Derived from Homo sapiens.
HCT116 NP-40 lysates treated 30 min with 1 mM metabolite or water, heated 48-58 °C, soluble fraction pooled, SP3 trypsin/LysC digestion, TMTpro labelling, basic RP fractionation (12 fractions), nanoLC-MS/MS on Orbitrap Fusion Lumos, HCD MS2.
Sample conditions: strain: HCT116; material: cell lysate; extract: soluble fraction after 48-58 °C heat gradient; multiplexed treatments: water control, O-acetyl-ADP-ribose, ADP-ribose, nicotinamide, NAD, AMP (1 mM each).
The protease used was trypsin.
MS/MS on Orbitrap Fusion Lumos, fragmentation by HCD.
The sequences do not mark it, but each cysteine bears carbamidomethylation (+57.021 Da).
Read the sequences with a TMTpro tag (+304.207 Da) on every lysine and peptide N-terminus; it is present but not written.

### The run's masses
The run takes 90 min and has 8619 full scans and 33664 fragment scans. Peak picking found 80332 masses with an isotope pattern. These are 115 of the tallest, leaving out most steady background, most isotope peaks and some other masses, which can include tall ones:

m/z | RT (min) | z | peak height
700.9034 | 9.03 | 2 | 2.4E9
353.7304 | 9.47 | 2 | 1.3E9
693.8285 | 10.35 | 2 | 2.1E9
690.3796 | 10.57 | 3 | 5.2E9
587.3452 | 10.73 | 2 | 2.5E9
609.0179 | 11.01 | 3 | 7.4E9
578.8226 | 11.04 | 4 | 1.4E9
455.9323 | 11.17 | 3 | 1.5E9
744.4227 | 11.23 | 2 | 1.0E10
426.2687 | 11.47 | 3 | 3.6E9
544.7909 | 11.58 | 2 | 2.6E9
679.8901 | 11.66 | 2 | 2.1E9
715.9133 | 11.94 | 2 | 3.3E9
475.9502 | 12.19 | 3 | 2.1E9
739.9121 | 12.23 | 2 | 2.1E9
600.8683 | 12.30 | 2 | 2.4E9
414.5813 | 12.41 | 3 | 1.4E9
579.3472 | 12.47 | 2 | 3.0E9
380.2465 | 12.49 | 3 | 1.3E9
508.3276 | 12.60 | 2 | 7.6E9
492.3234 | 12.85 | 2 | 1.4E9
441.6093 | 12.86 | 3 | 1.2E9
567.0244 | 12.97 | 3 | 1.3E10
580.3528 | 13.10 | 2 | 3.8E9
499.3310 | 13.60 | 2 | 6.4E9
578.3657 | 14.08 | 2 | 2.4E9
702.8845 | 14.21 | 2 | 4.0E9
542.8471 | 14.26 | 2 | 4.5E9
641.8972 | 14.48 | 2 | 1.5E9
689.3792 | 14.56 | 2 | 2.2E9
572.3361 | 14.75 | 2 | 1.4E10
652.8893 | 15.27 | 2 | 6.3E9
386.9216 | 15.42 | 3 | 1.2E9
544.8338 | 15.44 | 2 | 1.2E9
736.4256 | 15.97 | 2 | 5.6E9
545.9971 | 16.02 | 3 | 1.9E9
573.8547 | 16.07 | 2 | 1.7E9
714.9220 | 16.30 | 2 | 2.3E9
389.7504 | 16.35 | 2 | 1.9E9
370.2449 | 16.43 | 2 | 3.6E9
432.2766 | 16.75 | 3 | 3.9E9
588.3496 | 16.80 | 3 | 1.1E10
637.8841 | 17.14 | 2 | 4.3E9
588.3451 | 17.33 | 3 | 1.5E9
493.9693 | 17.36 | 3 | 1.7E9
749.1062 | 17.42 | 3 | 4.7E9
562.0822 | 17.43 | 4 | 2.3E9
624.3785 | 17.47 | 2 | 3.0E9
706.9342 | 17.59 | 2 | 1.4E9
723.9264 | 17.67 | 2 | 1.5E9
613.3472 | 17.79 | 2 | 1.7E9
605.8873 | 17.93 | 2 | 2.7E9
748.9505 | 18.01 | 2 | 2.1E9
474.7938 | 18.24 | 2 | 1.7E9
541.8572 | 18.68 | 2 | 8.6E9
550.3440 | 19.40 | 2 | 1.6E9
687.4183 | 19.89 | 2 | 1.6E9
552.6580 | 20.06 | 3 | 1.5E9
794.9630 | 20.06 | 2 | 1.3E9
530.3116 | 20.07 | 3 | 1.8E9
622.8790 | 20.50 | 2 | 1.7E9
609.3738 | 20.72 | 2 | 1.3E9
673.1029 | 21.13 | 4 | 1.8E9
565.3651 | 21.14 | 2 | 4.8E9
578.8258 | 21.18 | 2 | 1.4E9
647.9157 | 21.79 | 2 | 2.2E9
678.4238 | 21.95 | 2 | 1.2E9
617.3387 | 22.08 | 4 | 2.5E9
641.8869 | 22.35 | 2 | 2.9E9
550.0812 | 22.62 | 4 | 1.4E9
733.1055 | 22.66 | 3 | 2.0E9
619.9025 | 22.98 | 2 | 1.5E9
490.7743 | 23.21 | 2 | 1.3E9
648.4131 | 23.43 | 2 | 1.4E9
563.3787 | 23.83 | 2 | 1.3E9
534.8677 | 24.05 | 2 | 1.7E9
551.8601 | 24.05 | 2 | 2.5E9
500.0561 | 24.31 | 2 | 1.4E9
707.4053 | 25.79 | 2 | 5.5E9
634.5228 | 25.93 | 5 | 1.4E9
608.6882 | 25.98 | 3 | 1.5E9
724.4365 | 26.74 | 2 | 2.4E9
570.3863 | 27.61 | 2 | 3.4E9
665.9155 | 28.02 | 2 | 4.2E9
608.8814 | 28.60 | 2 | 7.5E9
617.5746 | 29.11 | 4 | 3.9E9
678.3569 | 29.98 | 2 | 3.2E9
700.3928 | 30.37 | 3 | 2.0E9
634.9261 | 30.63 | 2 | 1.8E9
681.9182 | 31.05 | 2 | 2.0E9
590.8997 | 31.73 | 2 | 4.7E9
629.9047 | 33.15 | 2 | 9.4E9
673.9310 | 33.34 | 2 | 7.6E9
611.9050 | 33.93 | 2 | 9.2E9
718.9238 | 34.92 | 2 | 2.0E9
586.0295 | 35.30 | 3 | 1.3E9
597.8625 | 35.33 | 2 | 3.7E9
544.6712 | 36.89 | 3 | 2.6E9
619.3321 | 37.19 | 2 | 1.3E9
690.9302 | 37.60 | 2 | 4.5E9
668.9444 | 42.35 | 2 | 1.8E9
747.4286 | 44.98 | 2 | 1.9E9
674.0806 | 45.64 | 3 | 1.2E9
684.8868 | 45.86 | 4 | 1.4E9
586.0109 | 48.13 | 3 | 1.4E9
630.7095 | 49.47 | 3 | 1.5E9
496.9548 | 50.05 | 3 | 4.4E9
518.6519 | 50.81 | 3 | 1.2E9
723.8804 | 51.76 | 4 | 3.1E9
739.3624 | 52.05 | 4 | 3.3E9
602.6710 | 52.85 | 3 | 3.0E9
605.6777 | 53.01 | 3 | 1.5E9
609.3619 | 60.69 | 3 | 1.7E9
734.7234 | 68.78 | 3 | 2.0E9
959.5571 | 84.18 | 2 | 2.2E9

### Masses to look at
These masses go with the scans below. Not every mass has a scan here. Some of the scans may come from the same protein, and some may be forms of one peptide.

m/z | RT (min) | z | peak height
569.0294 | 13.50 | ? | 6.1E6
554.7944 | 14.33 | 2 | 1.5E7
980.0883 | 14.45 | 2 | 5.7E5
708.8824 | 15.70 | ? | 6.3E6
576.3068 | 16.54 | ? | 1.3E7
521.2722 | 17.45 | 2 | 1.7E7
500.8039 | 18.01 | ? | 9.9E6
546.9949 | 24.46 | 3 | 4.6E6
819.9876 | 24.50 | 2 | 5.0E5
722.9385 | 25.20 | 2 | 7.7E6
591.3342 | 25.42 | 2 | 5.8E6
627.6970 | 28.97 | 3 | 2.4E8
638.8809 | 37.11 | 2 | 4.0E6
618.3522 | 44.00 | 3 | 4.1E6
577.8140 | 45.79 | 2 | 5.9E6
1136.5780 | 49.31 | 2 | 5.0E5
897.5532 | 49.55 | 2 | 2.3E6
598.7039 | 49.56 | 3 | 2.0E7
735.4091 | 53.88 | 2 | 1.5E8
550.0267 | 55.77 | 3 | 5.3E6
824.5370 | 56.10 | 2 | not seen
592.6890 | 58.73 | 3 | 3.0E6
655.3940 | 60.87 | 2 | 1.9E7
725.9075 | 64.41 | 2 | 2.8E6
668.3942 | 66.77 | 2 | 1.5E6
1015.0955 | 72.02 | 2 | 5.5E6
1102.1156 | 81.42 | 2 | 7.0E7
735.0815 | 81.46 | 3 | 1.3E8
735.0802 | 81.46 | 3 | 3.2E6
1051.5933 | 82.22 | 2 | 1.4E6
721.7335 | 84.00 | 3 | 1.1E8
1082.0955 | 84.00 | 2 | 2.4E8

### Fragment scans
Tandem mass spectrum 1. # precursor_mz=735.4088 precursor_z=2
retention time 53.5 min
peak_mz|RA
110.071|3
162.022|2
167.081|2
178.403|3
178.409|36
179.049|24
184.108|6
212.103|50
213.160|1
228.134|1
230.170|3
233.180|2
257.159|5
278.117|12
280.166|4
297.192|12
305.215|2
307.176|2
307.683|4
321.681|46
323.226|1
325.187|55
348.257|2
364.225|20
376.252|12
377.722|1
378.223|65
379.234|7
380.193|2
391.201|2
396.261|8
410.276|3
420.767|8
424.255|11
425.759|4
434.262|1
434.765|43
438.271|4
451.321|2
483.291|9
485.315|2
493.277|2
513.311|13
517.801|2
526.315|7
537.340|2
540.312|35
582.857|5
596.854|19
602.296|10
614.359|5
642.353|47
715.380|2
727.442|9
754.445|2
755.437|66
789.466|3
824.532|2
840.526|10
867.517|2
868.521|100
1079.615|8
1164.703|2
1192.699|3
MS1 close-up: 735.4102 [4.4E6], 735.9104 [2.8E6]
Fragment assignments: 179.05 -> y1 | 278.12 -> y2 | 391.20 -> y3 | 602.30 -> y5 | 715.38 -> y6 | 376.25 -> b1 | 513.31 -> b2 | 642.35 -> b3 | 755.44 -> b4 | 868.52 -> b5 | 434.77 -> b5(2+) | 483.29 -> b6(2+) | 1079.62 -> b7 | 540.31 -> b7(2+) | 1192.70 -> b8 | 596.85 -> b8(2+) | 425.76 -> b5-18(2+) | 348.26 -> a1 | 485.32 -> a2 | 614.36 -> a3 | 727.44 -> a4 | 840.53 -> a5 | 1164.70 -> a8 | 184.11 -> internal PN-28 | 212.10 -> internal PN | 213.16 -> internal LV | 228.13 -> internal NL | 325.19 -> internal LPN | 380.19 -> internal HEI | 424.26 -> internal PNLV | 438.27 -> internal ILPN | 493.28 -> internal HEIL | 110.07 -> imm H | 305.22 -> intact tag
Possible sequences:
  AHEILPNLVC	99%

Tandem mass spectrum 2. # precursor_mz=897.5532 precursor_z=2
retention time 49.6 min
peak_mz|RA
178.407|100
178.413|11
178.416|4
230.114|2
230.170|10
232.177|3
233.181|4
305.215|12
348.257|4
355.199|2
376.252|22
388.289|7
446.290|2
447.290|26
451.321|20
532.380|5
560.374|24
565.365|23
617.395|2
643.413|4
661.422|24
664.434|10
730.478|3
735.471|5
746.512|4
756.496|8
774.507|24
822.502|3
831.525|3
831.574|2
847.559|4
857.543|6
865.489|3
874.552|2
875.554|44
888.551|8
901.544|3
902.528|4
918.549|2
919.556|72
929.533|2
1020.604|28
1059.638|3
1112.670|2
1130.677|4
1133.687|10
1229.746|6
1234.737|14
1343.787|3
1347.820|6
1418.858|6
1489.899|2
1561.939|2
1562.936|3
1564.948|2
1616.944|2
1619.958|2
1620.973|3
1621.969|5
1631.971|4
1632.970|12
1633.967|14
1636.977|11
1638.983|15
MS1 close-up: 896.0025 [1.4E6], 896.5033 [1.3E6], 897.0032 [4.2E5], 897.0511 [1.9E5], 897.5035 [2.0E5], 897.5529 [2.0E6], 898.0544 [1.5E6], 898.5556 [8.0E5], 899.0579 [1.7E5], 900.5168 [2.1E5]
Fragment assignments: 451.32 -> y1 | 565.37 -> y2 | 664.43 -> y3 | 735.47 -> y4 | 822.50 -> y5 | 919.56 -> y6 | 1020.60 -> y7 | 1133.69 -> y8 | 1234.74 -> y9 | 1347.82 -> y10 | 1418.86 -> y11 | 376.25 -> b1 | 447.29 -> b2 | 560.37 -> b3 | 661.42 -> b4 | 774.51 -> b5 | 875.55 -> b6 | 1059.64 -> b8 | 1130.68 -> b9 | 1229.75 -> b10 | 1343.79 -> b11 | 901.54 -> y6-18 | 902.53 -> y6-17 | 643.41 -> b4-18 | 756.50 -> b5-18 | 857.54 -> b6-18 | 1112.67 -> b9-18 | 348.26 -> a1 | 532.38 -> a3 | 746.51 -> a5 | 847.56 -> a6 | 888.55 -> prec-18(2+) | 355.20 -> internal PSAV | 305.22 -> intact tag
Possible sequences:
  AALTLTPSAVNK	99%

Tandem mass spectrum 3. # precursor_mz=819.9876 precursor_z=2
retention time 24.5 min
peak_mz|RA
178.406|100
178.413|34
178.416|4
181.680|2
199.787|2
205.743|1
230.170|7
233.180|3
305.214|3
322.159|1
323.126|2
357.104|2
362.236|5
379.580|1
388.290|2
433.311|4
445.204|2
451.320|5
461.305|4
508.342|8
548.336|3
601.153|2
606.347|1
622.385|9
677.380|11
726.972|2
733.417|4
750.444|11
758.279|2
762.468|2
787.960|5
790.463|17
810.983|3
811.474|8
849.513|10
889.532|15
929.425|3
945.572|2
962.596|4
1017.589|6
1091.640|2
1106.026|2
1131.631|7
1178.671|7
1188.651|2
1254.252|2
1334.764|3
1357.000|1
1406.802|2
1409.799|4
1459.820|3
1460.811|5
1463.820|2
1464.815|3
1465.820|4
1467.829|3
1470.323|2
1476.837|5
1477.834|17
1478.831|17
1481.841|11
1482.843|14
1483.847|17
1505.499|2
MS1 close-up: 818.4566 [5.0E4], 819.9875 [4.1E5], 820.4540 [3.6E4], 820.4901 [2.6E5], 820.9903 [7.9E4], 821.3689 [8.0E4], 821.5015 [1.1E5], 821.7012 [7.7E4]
Fragment assignments: 451.32 -> y1 | 508.34 -> y2 | 622.39 -> y3 | 750.44 -> y4 | 849.51 -> y5 | 962.60 -> y6 | 1091.64 -> y7 | 1178.67 -> y8 | 362.24 -> b1 | 461.31 -> b2 | 548.34 -> b3 | 677.38 -> b4 | 790.46 -> b5 | 889.53 -> b6 | 1017.59 -> b7 | 1131.63 -> b8 | 1188.65 -> b9 | 733.42 -> y4-17 | 945.57 -> y6-17 | 433.31 -> a2 | 762.47 -> a5 | 810.98 -> prec-18(2+) | 811.47 -> prec-17(2+) | 305.21 -> intact tag
Possible sequences:
  GVSEIVQNGK	99%

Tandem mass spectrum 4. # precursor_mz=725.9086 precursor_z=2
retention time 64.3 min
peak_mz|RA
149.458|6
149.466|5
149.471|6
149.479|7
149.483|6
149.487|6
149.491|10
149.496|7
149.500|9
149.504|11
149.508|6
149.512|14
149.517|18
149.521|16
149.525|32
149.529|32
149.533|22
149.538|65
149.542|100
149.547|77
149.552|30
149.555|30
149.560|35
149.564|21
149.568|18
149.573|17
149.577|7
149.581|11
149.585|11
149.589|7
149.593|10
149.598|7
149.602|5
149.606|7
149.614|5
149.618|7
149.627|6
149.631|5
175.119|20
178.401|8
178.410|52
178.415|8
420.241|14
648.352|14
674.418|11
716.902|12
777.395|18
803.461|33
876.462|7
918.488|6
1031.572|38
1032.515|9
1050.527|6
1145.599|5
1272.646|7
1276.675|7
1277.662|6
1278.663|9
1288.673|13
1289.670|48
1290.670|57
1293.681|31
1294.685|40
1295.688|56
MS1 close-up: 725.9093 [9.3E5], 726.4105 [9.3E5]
Fragment assignments: 175.12 -> y1 | 674.42 -> y6 | 803.46 -> y7 | 918.49 -> y8 | 1031.57 -> y9 | 420.24 -> b1 | 648.35 -> b3 | 777.40 -> b4 | 876.46 -> b5 | 1050.53 -> b7 | 1032.52 -> b7-18 | 1145.60 -> b8-18 | 716.90 -> prec-18(2+)
Possible sequences:
  DIDEVSSLLR	99%

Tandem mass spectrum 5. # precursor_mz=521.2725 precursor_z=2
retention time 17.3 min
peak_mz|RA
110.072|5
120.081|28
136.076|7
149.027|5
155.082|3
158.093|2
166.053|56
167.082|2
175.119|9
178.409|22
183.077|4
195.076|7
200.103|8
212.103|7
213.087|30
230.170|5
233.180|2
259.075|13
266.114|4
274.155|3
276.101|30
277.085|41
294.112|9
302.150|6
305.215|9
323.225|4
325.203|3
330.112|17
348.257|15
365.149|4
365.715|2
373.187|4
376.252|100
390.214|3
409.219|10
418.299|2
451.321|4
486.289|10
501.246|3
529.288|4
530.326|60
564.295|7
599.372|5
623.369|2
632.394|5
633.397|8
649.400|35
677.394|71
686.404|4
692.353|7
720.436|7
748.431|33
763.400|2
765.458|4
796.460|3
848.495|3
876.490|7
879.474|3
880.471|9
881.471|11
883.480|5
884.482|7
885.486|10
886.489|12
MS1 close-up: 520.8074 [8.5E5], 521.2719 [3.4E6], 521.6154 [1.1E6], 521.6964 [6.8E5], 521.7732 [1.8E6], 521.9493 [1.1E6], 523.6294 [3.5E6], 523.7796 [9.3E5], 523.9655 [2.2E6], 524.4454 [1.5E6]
Fragment assignments: 166.05 -> y1 | 294.11 -> y2 | 365.15 -> y3 | 376.25 -> b1 | 530.33 -> b3 | 677.39 -> b4 | 748.43 -> b5 | 876.49 -> b6 | 276.10 -> y2-18 | 277.09 -> y2-17 | 348.26 -> a1 | 649.40 -> a4 | 720.44 -> a5 | 848.50 -> a6 | 155.08 -> internal PG | 200.10 -> internal AQ | 302.15 -> internal PGF | 373.19 -> internal PGFA | 501.25 -> internal PGFAQ | 120.08 -> imm F | 305.22 -> intact tag
Possible sequences:
  APGFAQM[Oxidation]	98%

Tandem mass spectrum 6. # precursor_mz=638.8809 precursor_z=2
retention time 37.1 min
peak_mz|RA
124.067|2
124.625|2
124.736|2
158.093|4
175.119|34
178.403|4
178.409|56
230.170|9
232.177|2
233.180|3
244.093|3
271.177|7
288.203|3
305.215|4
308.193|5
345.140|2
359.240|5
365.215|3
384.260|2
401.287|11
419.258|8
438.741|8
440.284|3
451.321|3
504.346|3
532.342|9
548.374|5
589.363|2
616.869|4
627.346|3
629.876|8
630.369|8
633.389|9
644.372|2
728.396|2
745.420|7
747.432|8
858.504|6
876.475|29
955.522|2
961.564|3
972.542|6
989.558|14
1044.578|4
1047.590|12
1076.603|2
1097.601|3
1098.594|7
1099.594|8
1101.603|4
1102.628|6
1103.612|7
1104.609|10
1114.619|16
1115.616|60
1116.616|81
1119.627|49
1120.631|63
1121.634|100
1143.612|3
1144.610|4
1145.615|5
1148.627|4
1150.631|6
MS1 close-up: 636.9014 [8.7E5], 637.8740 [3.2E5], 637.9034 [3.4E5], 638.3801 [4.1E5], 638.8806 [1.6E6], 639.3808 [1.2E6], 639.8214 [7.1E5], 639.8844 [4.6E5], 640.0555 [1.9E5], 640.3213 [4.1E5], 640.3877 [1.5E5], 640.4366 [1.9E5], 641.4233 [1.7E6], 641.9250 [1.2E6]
Fragment assignments: 175.12 -> y1 | 288.20 -> y2 | 401.29 -> y3 | 644.37 -> y5 | 745.42 -> y6 | 858.50 -> y7 | 419.26 -> b1 | 532.34 -> b2 | 633.39 -> b3 | 747.43 -> b4 | 876.48 -> b5 | 989.56 -> b6 | 158.09 -> y1-17 | 271.18 -> y2-17 | 384.26 -> y3-17 | 627.35 -> y5-17 | 728.40 -> y6-17 | 504.35 -> a2 | 961.56 -> a6 | 629.88 -> prec-18(2+) | 630.37 -> prec-17(2+) | 345.14 -> internal TNE | 305.22 -> intact tag
Possible sequences:
  NITNELLR	99%

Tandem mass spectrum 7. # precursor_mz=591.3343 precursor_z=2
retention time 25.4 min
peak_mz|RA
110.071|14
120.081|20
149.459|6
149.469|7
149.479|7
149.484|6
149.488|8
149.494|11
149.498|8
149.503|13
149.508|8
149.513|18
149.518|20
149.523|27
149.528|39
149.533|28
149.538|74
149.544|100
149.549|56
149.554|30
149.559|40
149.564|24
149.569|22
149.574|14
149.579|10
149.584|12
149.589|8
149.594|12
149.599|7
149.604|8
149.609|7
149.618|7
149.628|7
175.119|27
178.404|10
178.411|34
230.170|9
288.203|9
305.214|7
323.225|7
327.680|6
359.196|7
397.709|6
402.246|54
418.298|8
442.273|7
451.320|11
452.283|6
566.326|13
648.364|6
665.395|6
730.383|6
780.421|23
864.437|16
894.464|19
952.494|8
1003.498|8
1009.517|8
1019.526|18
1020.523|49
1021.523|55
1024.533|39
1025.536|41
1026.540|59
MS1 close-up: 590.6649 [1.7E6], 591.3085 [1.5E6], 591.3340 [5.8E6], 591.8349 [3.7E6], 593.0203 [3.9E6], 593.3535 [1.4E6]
Fragment assignments: 175.12 -> y1 | 288.20 -> y2 | 402.25 -> y3 | 730.38 -> y6 | 452.28 -> b1 | 566.33 -> b2 | 665.40 -> b3 | 780.42 -> b4 | 894.46 -> b5 | 648.36 -> b3-17 | 120.08 -> imm F | 305.21 -> intact tag
Possible sequences:
  FNVDNIR	80%

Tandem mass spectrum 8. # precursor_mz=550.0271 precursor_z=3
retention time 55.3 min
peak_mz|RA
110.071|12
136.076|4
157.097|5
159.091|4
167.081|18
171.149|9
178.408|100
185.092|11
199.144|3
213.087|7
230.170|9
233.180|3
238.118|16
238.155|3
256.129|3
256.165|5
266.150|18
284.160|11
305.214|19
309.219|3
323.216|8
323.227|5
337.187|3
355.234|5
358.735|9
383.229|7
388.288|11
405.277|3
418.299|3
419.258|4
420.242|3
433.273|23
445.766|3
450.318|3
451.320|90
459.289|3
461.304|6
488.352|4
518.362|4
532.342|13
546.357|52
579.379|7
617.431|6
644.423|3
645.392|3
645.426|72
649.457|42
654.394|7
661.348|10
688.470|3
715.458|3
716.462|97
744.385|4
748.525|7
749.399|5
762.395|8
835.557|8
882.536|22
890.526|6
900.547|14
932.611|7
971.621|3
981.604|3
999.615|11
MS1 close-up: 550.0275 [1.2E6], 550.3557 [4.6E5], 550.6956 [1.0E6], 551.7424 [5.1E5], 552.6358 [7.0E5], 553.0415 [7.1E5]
Fragment assignments: 451.32 -> y1 | 649.46 -> y3 | 748.53 -> y4 | 835.56 -> y5 | 932.61 -> y6 | 433.27 -> b1 | 546.36 -> b2 | 645.43 -> b3 | 716.46 -> b4 | 900.55 -> b6 | 999.62 -> b7 | 882.54 -> b6-18 | 981.60 -> b7-18 | 405.28 -> a1 | 518.36 -> a2 | 617.43 -> a3 | 688.47 -> a4 | 971.62 -> a7 | 157.10 -> internal PS-28 | 167.08 -> internal PS-18 | 171.15 -> internal VV-28 | 185.09 -> internal PS | 199.14 -> internal VV | 238.12 -> internal APS-18 | 256.13 -> internal APS | 266.15 -> internal PSV-18 | 284.16 -> internal PSV | 383.23 -> internal PSVV | 305.21 -> intact tag
Possible sequences:
  QLVAPSVVVK	99%

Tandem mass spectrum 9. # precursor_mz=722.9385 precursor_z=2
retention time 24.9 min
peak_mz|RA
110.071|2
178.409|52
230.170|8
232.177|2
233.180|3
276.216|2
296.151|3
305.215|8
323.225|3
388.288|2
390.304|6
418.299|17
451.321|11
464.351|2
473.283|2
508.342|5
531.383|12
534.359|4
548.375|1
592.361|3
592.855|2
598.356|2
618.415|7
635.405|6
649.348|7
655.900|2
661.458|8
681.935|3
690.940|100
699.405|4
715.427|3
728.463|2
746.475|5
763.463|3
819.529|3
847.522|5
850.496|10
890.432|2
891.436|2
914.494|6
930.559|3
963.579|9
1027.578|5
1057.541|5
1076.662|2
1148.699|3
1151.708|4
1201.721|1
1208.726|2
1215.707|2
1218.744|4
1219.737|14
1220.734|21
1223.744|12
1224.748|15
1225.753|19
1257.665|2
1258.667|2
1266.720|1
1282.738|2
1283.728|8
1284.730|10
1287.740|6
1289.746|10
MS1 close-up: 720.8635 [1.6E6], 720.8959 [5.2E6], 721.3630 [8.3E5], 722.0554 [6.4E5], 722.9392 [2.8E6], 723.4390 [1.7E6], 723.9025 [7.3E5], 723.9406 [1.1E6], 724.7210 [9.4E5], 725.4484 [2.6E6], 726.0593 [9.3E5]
Fragment assignments: 451.32 -> y1 | 598.36 -> y2 | 699.41 -> y3 | 914.49 -> y5 | 1027.58 -> y6 | 418.30 -> b1 | 531.38 -> b2 | 618.42 -> b3 | 746.48 -> b4 | 847.52 -> b5 | 534.36 -> y2-64 | 635.41 -> y3-64 | 763.46 -> y4-64 | 850.50 -> y5-64 | 963.58 -> y6-64 | 728.46 -> b4-18 | 930.56 -> b6-64 | 390.30 -> a1 | 819.53 -> a5 | 690.94 -> prec-64(2+) | 305.22 -> intact tag
Possible sequences:
  LLSQTM[Oxidation]K	99%

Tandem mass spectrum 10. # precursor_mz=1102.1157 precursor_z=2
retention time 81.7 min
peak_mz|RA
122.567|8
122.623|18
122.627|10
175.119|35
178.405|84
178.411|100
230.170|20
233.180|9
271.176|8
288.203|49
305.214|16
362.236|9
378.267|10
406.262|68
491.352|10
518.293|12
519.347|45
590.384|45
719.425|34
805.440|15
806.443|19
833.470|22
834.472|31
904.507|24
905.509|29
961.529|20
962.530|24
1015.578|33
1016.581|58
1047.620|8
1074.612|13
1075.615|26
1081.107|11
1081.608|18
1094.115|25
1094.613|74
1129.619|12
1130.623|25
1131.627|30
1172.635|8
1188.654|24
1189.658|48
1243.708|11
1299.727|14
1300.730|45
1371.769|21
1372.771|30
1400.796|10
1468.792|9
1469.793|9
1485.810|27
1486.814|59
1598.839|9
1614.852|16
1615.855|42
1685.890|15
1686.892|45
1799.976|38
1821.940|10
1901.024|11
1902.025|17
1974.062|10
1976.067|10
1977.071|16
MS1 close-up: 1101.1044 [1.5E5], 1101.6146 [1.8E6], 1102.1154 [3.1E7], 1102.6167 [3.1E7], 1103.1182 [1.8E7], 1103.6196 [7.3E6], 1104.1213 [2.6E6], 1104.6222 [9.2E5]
Fragment assignments: 175.12 -> y1 | 288.20 -> y2 | 518.29 -> y4 | 805.44 -> y7 | 1015.58 -> y9 | 1129.62 -> y10 | 1299.73 -> y12 | 406.26 -> b1 | 519.35 -> b2 | 590.38 -> b3 | 719.43 -> b4 | 833.47 -> b5 | 904.51 -> b6 | 961.53 -> b7 | 1074.61 -> b8 | 1188.65 -> b9 | 1485.81 -> b12 | 271.18 -> y2-17 | 1468.79 -> b12-17 | 378.27 -> a1 | 491.35 -> a2 | 305.21 -> intact tag | 962.53 -> b7 iso1 | 1469.79 -> b12-17 iso1
Possible sequences:
  TLAENAGLNPISTVTELR	99%

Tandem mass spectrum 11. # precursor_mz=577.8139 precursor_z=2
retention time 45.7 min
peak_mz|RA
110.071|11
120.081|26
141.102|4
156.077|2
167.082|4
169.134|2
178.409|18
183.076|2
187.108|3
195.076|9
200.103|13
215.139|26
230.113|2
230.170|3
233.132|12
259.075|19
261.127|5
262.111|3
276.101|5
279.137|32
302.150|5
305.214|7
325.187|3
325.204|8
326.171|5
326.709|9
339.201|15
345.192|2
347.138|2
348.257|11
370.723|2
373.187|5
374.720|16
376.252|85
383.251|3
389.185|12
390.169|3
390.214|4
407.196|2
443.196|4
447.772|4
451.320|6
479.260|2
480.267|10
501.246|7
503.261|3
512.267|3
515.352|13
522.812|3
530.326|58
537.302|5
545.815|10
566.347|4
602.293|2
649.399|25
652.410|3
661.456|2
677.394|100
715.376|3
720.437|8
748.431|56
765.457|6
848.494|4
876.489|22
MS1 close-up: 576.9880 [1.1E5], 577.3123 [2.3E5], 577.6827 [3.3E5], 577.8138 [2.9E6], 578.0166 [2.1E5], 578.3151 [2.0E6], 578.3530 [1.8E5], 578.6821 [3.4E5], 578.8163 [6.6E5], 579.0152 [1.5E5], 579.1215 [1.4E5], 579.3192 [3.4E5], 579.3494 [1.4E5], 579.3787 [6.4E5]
Against scan 5, the neutral mass is about 113.08 Da heavier. The peaks in common include scan 5's b1, b3, b4, b5 and b6. Shifted by that mass: scan 5's y1 to 279.14 (y2 here), y2 to 407.20 (y3 here).
Fragment assignments: 279.14 -> y2 | 407.20 -> y3 | 376.25 -> b1 | 530.33 -> b3 | 677.39 -> b4 | 748.43 -> b5 | 876.49 -> b6 | 215.14 -> y2-64 | 261.13 -> y2-18 | 389.19 -> y3-18 | 390.17 -> y3-17 | 715.38 -> y7-64 | 348.26 -> a1 | 649.40 -> a4 | 720.44 -> a5 | 848.49 -> a6 | 545.82 -> prec-64(2+) | 200.10 -> internal AQ | 276.10 -> internal QM[Oxidation] | 302.15 -> internal PGF | 347.14 -> internal AQM[Oxidation] | 373.19 -> internal PGFA | 501.25 -> internal PGFAQ | 120.08 -> imm F | 305.21 -> intact tag
Possible sequences:
  APGFAQM[Oxidation]L	99%

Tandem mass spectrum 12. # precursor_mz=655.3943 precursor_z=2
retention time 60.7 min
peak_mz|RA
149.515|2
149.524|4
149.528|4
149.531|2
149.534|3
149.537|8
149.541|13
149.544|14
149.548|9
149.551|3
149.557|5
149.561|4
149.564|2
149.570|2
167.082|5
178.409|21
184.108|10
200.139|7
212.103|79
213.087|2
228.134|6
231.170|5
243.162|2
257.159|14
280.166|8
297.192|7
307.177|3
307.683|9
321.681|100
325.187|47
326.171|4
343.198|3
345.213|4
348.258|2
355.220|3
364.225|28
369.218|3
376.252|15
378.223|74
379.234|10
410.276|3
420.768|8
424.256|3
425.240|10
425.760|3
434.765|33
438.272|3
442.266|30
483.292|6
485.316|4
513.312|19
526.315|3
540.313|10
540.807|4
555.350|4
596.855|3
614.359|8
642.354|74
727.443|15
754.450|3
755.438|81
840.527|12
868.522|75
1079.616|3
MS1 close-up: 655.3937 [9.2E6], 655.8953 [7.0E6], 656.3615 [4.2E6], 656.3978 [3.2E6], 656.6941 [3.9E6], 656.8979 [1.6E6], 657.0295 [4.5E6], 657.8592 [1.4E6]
Against scan 1, this peptide measures about 160.03 Da lighter. Shared peaks include that scan's b3, b4, b5, b5(2+), b6(2+), b7, b7(2+) and b8(2+). Moved by the same mass: scan 1's y3 to 231.17 (y2 here), y5 to 442.27 (y4 here), y6 to 555.35 (y5 here).
Fragment assignments: 231.17 -> y2 | 345.21 -> y3 | 442.27 -> y4 | 555.35 -> y5 | 376.25 -> b1 | 513.31 -> b2 | 642.35 -> b3 | 755.44 -> b4 | 378.22 -> b4(2+) | 868.52 -> b5 | 434.77 -> b5(2+) | 483.29 -> b6(2+) | 1079.62 -> b7 | 540.31 -> b7(2+) | 596.86 -> b8(2+) | 424.26 -> y4-18 | 425.24 -> y4-17 | 369.22 -> b4-18(2+) | 425.76 -> b5-18(2+) | 348.26 -> a1 | 485.32 -> a2 | 614.36 -> a3 | 727.44 -> a4 | 840.53 -> a5 | 184.11 -> internal PN-28 | 200.14 -> internal NL-28 | 212.10 -> internal PN | 228.13 -> internal NL | 325.19 -> internal LPN | 438.27 -> internal ILPN
Possible sequences:
  AHEILPNLV	99%

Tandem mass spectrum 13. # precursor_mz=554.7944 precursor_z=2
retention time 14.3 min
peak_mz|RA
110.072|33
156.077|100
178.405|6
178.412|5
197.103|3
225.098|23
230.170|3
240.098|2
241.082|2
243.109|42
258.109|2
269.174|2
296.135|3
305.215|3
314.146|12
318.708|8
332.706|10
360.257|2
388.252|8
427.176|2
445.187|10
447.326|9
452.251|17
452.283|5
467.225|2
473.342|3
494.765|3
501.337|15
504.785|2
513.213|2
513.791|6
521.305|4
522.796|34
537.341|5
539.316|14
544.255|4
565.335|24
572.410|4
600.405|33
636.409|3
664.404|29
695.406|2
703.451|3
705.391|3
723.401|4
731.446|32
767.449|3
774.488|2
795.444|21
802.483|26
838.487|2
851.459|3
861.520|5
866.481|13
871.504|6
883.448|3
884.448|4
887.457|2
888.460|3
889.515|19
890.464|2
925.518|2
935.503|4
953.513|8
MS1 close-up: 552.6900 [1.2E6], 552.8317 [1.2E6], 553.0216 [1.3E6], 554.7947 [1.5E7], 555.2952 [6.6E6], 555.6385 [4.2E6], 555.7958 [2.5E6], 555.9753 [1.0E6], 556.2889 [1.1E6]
Fragment assignments: 156.08 -> y1 | 243.11 -> y2 | 314.15 -> y3 | 445.19 -> y4 | 544.26 -> y5 | 452.25 -> b1 | 565.34 -> b2 | 664.40 -> b3 | 795.44 -> b4 | 866.48 -> b5 | 953.51 -> b6 | 225.10 -> y2-18 | 296.14 -> y3-18 | 427.18 -> y4-18 | 501.34 -> b2-64 | 600.41 -> b3-64 | 731.45 -> b4-64 | 802.48 -> b5-64 | 889.52 -> b6-64 | 935.50 -> b6-18 | 537.34 -> a2 | 636.41 -> a3 | 767.45 -> a4 | 838.49 -> a5 | 925.52 -> a6 | 522.80 -> prec-64(2+) | 110.07 -> imm H | 305.22 -> intact tag
Possible sequences:
  M[Oxidation]IVMASH	99%

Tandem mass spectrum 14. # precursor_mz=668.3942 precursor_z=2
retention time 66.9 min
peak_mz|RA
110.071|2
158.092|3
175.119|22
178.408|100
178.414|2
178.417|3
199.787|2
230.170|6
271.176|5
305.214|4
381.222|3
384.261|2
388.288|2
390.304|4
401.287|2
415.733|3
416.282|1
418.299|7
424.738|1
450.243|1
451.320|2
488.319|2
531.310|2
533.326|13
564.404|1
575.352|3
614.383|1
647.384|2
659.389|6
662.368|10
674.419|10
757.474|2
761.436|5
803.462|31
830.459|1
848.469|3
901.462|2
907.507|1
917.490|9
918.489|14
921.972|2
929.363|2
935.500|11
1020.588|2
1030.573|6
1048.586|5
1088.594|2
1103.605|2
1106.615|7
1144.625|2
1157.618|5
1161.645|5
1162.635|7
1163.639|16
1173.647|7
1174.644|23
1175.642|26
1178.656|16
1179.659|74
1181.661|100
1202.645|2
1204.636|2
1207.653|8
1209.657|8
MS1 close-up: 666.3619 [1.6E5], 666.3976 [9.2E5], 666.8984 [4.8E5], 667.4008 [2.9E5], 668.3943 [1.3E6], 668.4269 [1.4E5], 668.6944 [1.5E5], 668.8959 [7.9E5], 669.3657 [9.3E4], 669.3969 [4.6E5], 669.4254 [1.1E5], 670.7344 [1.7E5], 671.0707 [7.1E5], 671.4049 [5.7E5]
Relative to scan 4, this peptide measures about 115.03 Da lighter. The peaks in common include that scan's y1, y6, y7 and y8. Moved by the same mass: that scan's b3 to 533.33 (b2 here), b4 to 662.37 (b3 here), b5 to 761.44 (b4 here), b7 to 935.50 (b6 here).
Fragment assignments: 175.12 -> y1 | 401.29 -> y3 | 488.32 -> y4 | 575.35 -> y5 | 674.42 -> y6 | 803.46 -> y7 | 918.49 -> y8 | 418.30 -> b1 | 533.33 -> b2 | 662.37 -> b3 | 761.44 -> b4 | 848.47 -> b5 | 935.50 -> b6 | 1048.59 -> b7 | 158.09 -> y1-17 | 271.18 -> y2-17 | 384.26 -> y3-17 | 901.46 -> y8-17 | 830.46 -> b5-18 | 917.49 -> b6-18 | 1030.57 -> b7-18 | 390.30 -> a1 | 907.51 -> a6 | 1020.59 -> a7 | 659.39 -> prec-18(2+) | 305.21 -> intact tag
Possible sequences:
  IDEVSSLLR	99%

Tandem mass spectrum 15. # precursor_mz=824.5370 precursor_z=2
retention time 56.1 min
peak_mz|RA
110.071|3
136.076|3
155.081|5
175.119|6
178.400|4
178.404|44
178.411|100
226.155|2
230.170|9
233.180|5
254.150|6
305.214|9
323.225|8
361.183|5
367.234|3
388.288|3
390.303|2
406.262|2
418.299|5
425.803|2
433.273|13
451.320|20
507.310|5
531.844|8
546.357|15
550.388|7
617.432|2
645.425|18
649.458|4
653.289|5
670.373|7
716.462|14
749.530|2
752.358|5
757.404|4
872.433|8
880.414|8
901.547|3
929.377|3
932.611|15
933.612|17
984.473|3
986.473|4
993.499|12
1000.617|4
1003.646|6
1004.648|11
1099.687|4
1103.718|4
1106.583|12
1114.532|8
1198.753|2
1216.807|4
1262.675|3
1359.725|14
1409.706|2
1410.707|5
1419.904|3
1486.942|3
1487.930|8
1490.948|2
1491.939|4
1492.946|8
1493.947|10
The same neutral mass as scan 8, in a different charge state. Recurring here: scan 8's b1, b2, b3, b4, y1, y3 and y6.
Fragment assignments: 451.32 -> y1 | 550.39 -> y2 | 649.46 -> y3 | 932.61 -> y6 | 1003.65 -> y7 | 433.27 -> b1 | 546.36 -> b2 | 645.43 -> b3 | 716.46 -> b4 | 617.43 -> a3 | 305.21 -> intact tag | 933.61 -> y6 iso1
Possible sequences:
  QLVAPSVVVK	99%

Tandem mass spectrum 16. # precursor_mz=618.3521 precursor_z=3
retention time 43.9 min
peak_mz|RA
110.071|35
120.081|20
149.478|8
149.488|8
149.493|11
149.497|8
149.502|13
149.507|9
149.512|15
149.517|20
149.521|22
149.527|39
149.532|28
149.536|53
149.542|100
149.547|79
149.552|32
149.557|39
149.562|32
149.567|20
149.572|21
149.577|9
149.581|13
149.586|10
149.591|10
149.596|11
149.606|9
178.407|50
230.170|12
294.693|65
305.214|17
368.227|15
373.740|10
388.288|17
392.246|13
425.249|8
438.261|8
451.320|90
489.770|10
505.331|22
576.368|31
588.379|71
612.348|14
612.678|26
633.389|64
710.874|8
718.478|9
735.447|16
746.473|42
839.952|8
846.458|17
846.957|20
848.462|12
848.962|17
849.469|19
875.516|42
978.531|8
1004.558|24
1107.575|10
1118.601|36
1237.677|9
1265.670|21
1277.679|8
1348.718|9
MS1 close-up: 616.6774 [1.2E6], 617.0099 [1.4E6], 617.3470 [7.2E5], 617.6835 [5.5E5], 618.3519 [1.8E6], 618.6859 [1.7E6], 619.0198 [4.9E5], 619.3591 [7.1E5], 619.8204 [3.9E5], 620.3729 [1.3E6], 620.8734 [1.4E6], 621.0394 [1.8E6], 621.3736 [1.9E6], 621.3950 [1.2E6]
Fragment assignments: 451.32 -> y1 | 588.38 -> y2 | 294.69 -> y2(2+) | 735.45 -> y3 | 368.23 -> y3(2+) | 425.25 -> y4(2+) | 978.53 -> y5 | 489.77 -> y5(2+) | 1107.58 -> y6 | 1277.68 -> y8 | 1348.72 -> y9 | 392.25 -> b1 | 505.33 -> b2 | 576.37 -> b3 | 633.39 -> b4 | 746.47 -> b5 | 875.52 -> b6 | 1004.56 -> b7 | 1118.60 -> b8 | 1265.67 -> b9 | 718.48 -> a5 | 1237.68 -> a9 | 612.35 -> prec-18(3+) | 612.68 -> prec-17(3+) | 110.07 -> imm H | 120.08 -> imm F | 305.21 -> intact tag
Possible sequences:
  SIAGLEENFHK	99%

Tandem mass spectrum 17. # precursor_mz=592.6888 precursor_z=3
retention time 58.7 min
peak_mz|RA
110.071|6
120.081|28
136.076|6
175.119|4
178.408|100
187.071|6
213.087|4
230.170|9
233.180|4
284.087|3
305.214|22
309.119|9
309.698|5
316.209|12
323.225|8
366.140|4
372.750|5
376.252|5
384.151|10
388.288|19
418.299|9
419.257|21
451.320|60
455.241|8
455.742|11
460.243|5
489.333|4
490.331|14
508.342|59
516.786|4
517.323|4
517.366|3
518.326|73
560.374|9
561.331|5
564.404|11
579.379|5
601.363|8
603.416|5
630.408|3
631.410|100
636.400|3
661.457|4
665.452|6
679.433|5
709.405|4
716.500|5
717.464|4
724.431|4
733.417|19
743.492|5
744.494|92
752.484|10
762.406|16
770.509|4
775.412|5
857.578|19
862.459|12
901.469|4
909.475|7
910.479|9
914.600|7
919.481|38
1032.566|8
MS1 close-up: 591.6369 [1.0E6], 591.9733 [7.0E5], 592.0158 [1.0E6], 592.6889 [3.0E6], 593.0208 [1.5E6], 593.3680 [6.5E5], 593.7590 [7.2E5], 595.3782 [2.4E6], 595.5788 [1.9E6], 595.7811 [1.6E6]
Fragment assignments: 451.32 -> y1 | 508.34 -> y2 | 579.38 -> y3 | 636.40 -> y4 | 733.42 -> y5 | 862.46 -> y6 | 919.48 -> y7 | 460.24 -> y7(2+) | 1032.57 -> y8 | 516.79 -> y8(2+) | 419.26 -> b1 | 518.33 -> b2 | 631.41 -> b3 | 744.49 -> b4 | 857.58 -> b5 | 914.60 -> b6 | 901.47 -> y7-18 | 490.33 -> a2 | 603.42 -> a3 | 716.50 -> a4 | 187.07 -> internal GE | 284.09 -> internal GED[Dehydrated] | 305.21 -> intact tag
Possible sequences:
  NVLLLGED[Dehydrated]GAGK	85%

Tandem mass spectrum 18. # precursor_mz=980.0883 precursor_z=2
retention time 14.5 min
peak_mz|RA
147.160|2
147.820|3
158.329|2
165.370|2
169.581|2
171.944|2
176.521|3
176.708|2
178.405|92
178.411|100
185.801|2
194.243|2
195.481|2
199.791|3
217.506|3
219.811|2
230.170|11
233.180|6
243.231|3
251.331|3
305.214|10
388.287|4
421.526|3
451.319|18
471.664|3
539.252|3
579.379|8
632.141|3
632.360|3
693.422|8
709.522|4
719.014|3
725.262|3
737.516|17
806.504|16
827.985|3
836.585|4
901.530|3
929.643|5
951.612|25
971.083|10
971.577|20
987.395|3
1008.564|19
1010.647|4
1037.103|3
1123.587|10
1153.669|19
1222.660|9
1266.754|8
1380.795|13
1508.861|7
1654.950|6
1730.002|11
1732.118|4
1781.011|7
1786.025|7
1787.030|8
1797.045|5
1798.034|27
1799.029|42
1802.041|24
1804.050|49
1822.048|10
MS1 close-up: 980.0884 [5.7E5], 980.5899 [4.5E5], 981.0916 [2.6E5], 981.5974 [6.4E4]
Fragment assignments: 451.32 -> y1 | 579.38 -> y2 | 693.42 -> y3 | 806.50 -> y4 | 1008.56 -> y6 | 1123.59 -> y7 | 1222.66 -> y8 | 737.52 -> b1 | 836.59 -> b2 | 951.61 -> b3 | 1153.67 -> b5 | 1266.75 -> b6 | 1380.80 -> b7 | 1508.86 -> b8 | 709.52 -> a1 | 971.08 -> prec-18(2+) | 971.58 -> prec-17(2+) | 305.21 -> intact tag
Possible sequences:
  KVDSDLNQK	99%

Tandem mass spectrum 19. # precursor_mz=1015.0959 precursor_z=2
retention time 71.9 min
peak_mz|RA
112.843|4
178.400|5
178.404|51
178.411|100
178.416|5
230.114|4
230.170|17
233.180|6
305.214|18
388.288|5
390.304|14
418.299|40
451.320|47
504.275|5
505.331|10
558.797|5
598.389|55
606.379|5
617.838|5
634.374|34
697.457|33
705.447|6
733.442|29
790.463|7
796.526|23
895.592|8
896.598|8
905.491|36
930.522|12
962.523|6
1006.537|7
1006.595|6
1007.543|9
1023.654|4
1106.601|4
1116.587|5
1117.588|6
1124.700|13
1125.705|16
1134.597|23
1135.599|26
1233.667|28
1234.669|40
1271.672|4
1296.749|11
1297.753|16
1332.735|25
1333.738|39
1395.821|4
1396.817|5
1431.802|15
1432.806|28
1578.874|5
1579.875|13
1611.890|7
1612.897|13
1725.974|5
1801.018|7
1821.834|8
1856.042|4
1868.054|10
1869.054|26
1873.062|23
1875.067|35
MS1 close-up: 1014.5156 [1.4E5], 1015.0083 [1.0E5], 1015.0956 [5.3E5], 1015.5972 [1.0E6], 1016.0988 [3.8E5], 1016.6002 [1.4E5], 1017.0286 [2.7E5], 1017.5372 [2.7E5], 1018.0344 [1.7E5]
Fragment assignments: 451.32 -> y1 | 598.39 -> y2 | 697.46 -> y3 | 796.53 -> y4 | 895.59 -> y5 | 1023.65 -> y6 | 1124.70 -> y7 | 1296.75 -> y9 | 1395.82 -> y10 | 1611.89 -> y12 | 418.30 -> b1 | 505.33 -> b2 | 634.37 -> b3 | 733.44 -> b4 | 790.46 -> b5 | 905.49 -> b6 | 1006.54 -> b7 | 1134.60 -> b8 | 1233.67 -> b9 | 1332.74 -> b10 | 1431.80 -> b11 | 1578.87 -> b12 | 1116.59 -> b8-18 | 390.30 -> a1 | 606.38 -> a3 | 705.45 -> a4 | 1106.60 -> a8 | 230.11 -> internal TQ | 305.21 -> intact tag | 896.60 -> y5 iso1 | 1117.59 -> b8-18 iso1 | 1125.71 -> y7 iso1 | 1135.60 -> b8 iso1 | 1234.67 -> b9 iso1 | 1297.75 -> y9 iso1 | 1333.74 -> b10 iso1 | 1396.82 -> y10 iso1
Possible sequences:
  LSEVGDTQVVVFK	99%

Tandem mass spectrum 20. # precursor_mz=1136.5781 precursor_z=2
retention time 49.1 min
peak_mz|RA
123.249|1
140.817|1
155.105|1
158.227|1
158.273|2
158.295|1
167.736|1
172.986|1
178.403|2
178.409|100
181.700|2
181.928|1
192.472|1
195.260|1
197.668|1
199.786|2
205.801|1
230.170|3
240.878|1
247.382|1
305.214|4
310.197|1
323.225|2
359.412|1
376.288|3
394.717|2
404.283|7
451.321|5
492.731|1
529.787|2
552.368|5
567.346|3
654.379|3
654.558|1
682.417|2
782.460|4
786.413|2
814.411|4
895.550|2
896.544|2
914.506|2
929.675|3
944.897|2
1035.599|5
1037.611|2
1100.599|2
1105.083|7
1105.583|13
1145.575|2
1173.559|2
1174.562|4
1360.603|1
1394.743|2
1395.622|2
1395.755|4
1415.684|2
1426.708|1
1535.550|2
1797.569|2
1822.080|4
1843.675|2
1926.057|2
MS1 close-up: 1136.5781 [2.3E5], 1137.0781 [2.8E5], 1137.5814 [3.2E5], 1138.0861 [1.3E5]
Fragment assignments: 451.32 -> y1 | 552.37 -> y2 | 782.46 -> y4 | 895.55 -> y5 | 404.28 -> b1 | 567.35 -> b2 | 654.38 -> b3 | 814.41 -> b4 | 1173.56 -> b7 | 1035.60 -> y7-64 | 1394.74 -> y10-64 | 1426.71 -> b10-64 | 376.29 -> a1 | 786.41 -> a4 | 305.21 -> intact tag
Possible sequences:
  VYSCPFDGM[Oxidation]ITETK	99%

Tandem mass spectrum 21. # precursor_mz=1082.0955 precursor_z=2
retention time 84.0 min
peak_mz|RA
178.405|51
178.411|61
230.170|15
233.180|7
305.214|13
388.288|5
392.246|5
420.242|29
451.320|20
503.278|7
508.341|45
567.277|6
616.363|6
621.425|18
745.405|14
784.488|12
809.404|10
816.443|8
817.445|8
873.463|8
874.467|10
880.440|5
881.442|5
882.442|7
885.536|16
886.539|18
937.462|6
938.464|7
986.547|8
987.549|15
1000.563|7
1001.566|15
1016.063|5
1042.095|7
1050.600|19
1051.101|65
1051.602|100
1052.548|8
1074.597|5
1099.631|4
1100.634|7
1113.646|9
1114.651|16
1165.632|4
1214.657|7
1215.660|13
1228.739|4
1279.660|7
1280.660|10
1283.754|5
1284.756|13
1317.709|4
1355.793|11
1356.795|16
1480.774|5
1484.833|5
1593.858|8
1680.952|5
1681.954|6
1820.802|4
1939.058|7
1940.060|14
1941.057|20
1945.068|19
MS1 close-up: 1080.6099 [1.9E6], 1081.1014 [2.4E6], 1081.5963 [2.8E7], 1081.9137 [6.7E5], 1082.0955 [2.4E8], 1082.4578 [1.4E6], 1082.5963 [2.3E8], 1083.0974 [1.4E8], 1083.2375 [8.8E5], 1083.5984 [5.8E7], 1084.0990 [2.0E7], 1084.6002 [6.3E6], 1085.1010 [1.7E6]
Fragment assignments: 451.32 -> y1 | 508.34 -> y2 | 621.43 -> y3 | 784.49 -> y4 | 885.54 -> y5 | 1000.56 -> y6 | 1113.65 -> y7 | 1283.75 -> y9 | 420.24 -> b1 | 567.28 -> b2 | 809.40 -> b4 | 880.44 -> b5 | 937.46 -> b6 | 503.28 -> b2-64 | 616.36 -> b3-64 | 745.41 -> b4-64 | 816.44 -> b5-64 | 873.46 -> b6-64 | 986.55 -> b7-64 | 1099.63 -> b8-64 | 1214.66 -> b9-64 | 392.25 -> a1 | 305.21 -> intact tag | 817.45 -> b5-64 iso1 | 881.44 -> b5 iso1 | 886.54 -> y5 iso1 | 938.46 -> b6 iso1
Possible sequences:
  DM[Oxidation]LEAGILDTYLGK	99%

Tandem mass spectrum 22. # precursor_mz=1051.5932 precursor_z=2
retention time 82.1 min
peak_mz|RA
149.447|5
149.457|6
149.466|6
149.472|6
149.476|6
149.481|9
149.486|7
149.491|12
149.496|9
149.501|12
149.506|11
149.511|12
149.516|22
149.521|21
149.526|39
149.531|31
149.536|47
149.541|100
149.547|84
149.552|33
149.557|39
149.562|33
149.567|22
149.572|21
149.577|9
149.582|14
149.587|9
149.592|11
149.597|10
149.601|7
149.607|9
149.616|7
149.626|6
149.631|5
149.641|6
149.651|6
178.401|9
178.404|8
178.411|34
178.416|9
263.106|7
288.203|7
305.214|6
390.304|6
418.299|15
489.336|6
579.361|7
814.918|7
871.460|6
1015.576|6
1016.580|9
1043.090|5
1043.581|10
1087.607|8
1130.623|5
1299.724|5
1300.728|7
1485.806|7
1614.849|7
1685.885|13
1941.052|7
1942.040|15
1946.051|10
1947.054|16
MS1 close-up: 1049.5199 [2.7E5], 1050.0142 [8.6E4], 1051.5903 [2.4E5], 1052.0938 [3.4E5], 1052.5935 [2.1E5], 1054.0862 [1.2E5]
Compared with scan 10, this peptide measures about 101.05 Da lighter. Shared peaks include scan 10's y2, y9 and y12. Shifted by that mass: scan 10's b2 to 418.30 (b1 here), b3 to 489.34 (b2 here), b9 to 1087.61 (b8 here).
Fragment assignments: 288.20 -> y2 | 1015.58 -> y9 | 1299.72 -> y12 | 418.30 -> b1 | 489.34 -> b2 | 1087.61 -> b8 | 390.30 -> a1 | 305.21 -> intact tag | 1300.73 -> y12 iso1
Possible sequences:
  LAENAGLNPISTVTELR	80%

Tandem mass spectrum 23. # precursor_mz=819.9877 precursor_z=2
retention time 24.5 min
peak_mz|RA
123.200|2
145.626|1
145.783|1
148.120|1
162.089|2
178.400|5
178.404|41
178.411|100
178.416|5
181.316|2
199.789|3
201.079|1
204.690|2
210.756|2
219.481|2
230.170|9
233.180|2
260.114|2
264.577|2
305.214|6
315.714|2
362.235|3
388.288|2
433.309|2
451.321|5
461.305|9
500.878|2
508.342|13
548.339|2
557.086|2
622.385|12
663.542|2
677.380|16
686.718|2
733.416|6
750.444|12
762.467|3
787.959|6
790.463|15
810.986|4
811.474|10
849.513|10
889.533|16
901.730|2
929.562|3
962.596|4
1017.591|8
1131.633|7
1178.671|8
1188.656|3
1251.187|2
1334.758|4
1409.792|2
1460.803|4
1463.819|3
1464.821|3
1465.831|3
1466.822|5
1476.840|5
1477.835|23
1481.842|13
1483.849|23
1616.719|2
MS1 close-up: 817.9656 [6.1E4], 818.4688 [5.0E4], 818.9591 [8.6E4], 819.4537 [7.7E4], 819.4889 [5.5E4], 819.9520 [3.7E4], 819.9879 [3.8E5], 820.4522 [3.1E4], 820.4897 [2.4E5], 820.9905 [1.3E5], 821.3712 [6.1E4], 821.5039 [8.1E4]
Same precursor as scan 3 and at about the same time. The peaks in common include that scan's b9, y1, y2, y3, y4, y5, y6 and y8.
Fragment assignments: 451.32 -> y1 | 508.34 -> y2 | 622.39 -> y3 | 750.44 -> y4 | 849.51 -> y5 | 962.60 -> y6 | 1178.67 -> y8 | 362.24 -> b1 | 461.31 -> b2 | 548.34 -> b3 | 677.38 -> b4 | 790.46 -> b5 | 889.53 -> b6 | 1017.59 -> b7 | 1131.63 -> b8 | 1188.66 -> b9 | 733.42 -> y4-17 | 433.31 -> a2 | 762.47 -> a5 | 810.99 -> prec-18(2+) | 811.47 -> prec-17(2+) | 305.21 -> intact tag
Possible sequences:
  GVSEIVQNGK	99%

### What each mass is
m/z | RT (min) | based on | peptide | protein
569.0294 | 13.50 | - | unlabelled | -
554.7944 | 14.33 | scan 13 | M[Oxidation]IVMASH | CCT8
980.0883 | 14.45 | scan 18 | KVDSDLNQK | PPL
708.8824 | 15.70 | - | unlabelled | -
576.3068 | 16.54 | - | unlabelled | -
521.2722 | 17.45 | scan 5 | APGFAQM[Oxidation] | CCT8
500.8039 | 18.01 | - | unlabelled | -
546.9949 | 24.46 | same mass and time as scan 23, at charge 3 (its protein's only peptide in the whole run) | GVSEIVQNGK | FABP1 (rests on one peptide)
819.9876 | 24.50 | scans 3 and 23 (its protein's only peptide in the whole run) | GVSEIVQNGK | FABP1 (rests on one peptide)
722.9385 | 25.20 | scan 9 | LLSQTM[Oxidation]K | LRBA
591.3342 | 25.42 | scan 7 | FNVDNIR (uncertain) | CCT8, if the peptide is right
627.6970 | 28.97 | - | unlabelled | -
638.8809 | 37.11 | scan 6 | NITNELLR | PPL
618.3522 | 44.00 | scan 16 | SIAGLEENFHK | BIN1
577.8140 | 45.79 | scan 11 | APGFAQM[Oxidation]L | CCT8
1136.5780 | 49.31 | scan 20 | VYSCPFDGM[Oxidation]ITETK | CCT8
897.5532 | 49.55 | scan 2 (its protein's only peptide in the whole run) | AALTLTPSAVNK | ISCA1 (rests on one peptide)
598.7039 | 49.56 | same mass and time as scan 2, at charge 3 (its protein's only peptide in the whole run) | AALTLTPSAVNK | ISCA1 (rests on one peptide)
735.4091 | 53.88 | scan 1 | AHEILPNLVC | CCT8
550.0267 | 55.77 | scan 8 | QLVAPSVVVK | LRBA
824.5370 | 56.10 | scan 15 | QLVAPSVVVK | LRBA
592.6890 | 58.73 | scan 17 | NVLLLGED[Dehydrated]GAGK | DYNC1LI1
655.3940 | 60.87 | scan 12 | AHEILPNLV | CCT8
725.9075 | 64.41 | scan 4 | DIDEVSSLLR | CCT8
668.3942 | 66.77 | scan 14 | IDEVSSLLR | CCT8
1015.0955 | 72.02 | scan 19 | LSEVGDTQVVVFK | CCT8
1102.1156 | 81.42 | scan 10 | TLAENAGLNPISTVTELR | CCT4
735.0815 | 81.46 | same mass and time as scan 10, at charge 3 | TLAENAGLNPISTVTELR | CCT4
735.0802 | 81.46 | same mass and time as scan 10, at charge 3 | TLAENAGLNPISTVTELR | CCT4
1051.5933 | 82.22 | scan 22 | LAENAGLNPISTVTELR (uncertain) | CCT4, if the peptide is right
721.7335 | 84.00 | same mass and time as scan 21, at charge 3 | DM[Oxidation]LEAGILDTYLGK | CCT8
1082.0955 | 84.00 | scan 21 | DM[Oxidation]LEAGILDTYLGK | CCT8

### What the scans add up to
- Scans 1, 4, 5, 11, 12, 13, 14, 19, 20 and 21: 10 peptides of T-complex protein 1 subunit theta (CCT8, P50990). These scans cover residues 8-15, 85-91, 139-148, 156-165, 241-254, 352-364 and 491-504 of its 548 residues. Scan 7 may belong here too.
- Scans 6 and 18: 2 peptides of Periplakin (PPL, O60437). These scans cover residues 338-346 and 551-558 of its 1756 residues.
- Scans 8, 9 and 15: 2 peptides of Lipopolysaccharide-responsive and beige-like anchor protein (LRBA, P50851). These scans cover residues 1883-1889 and 2085-2094 of its 2863 residues.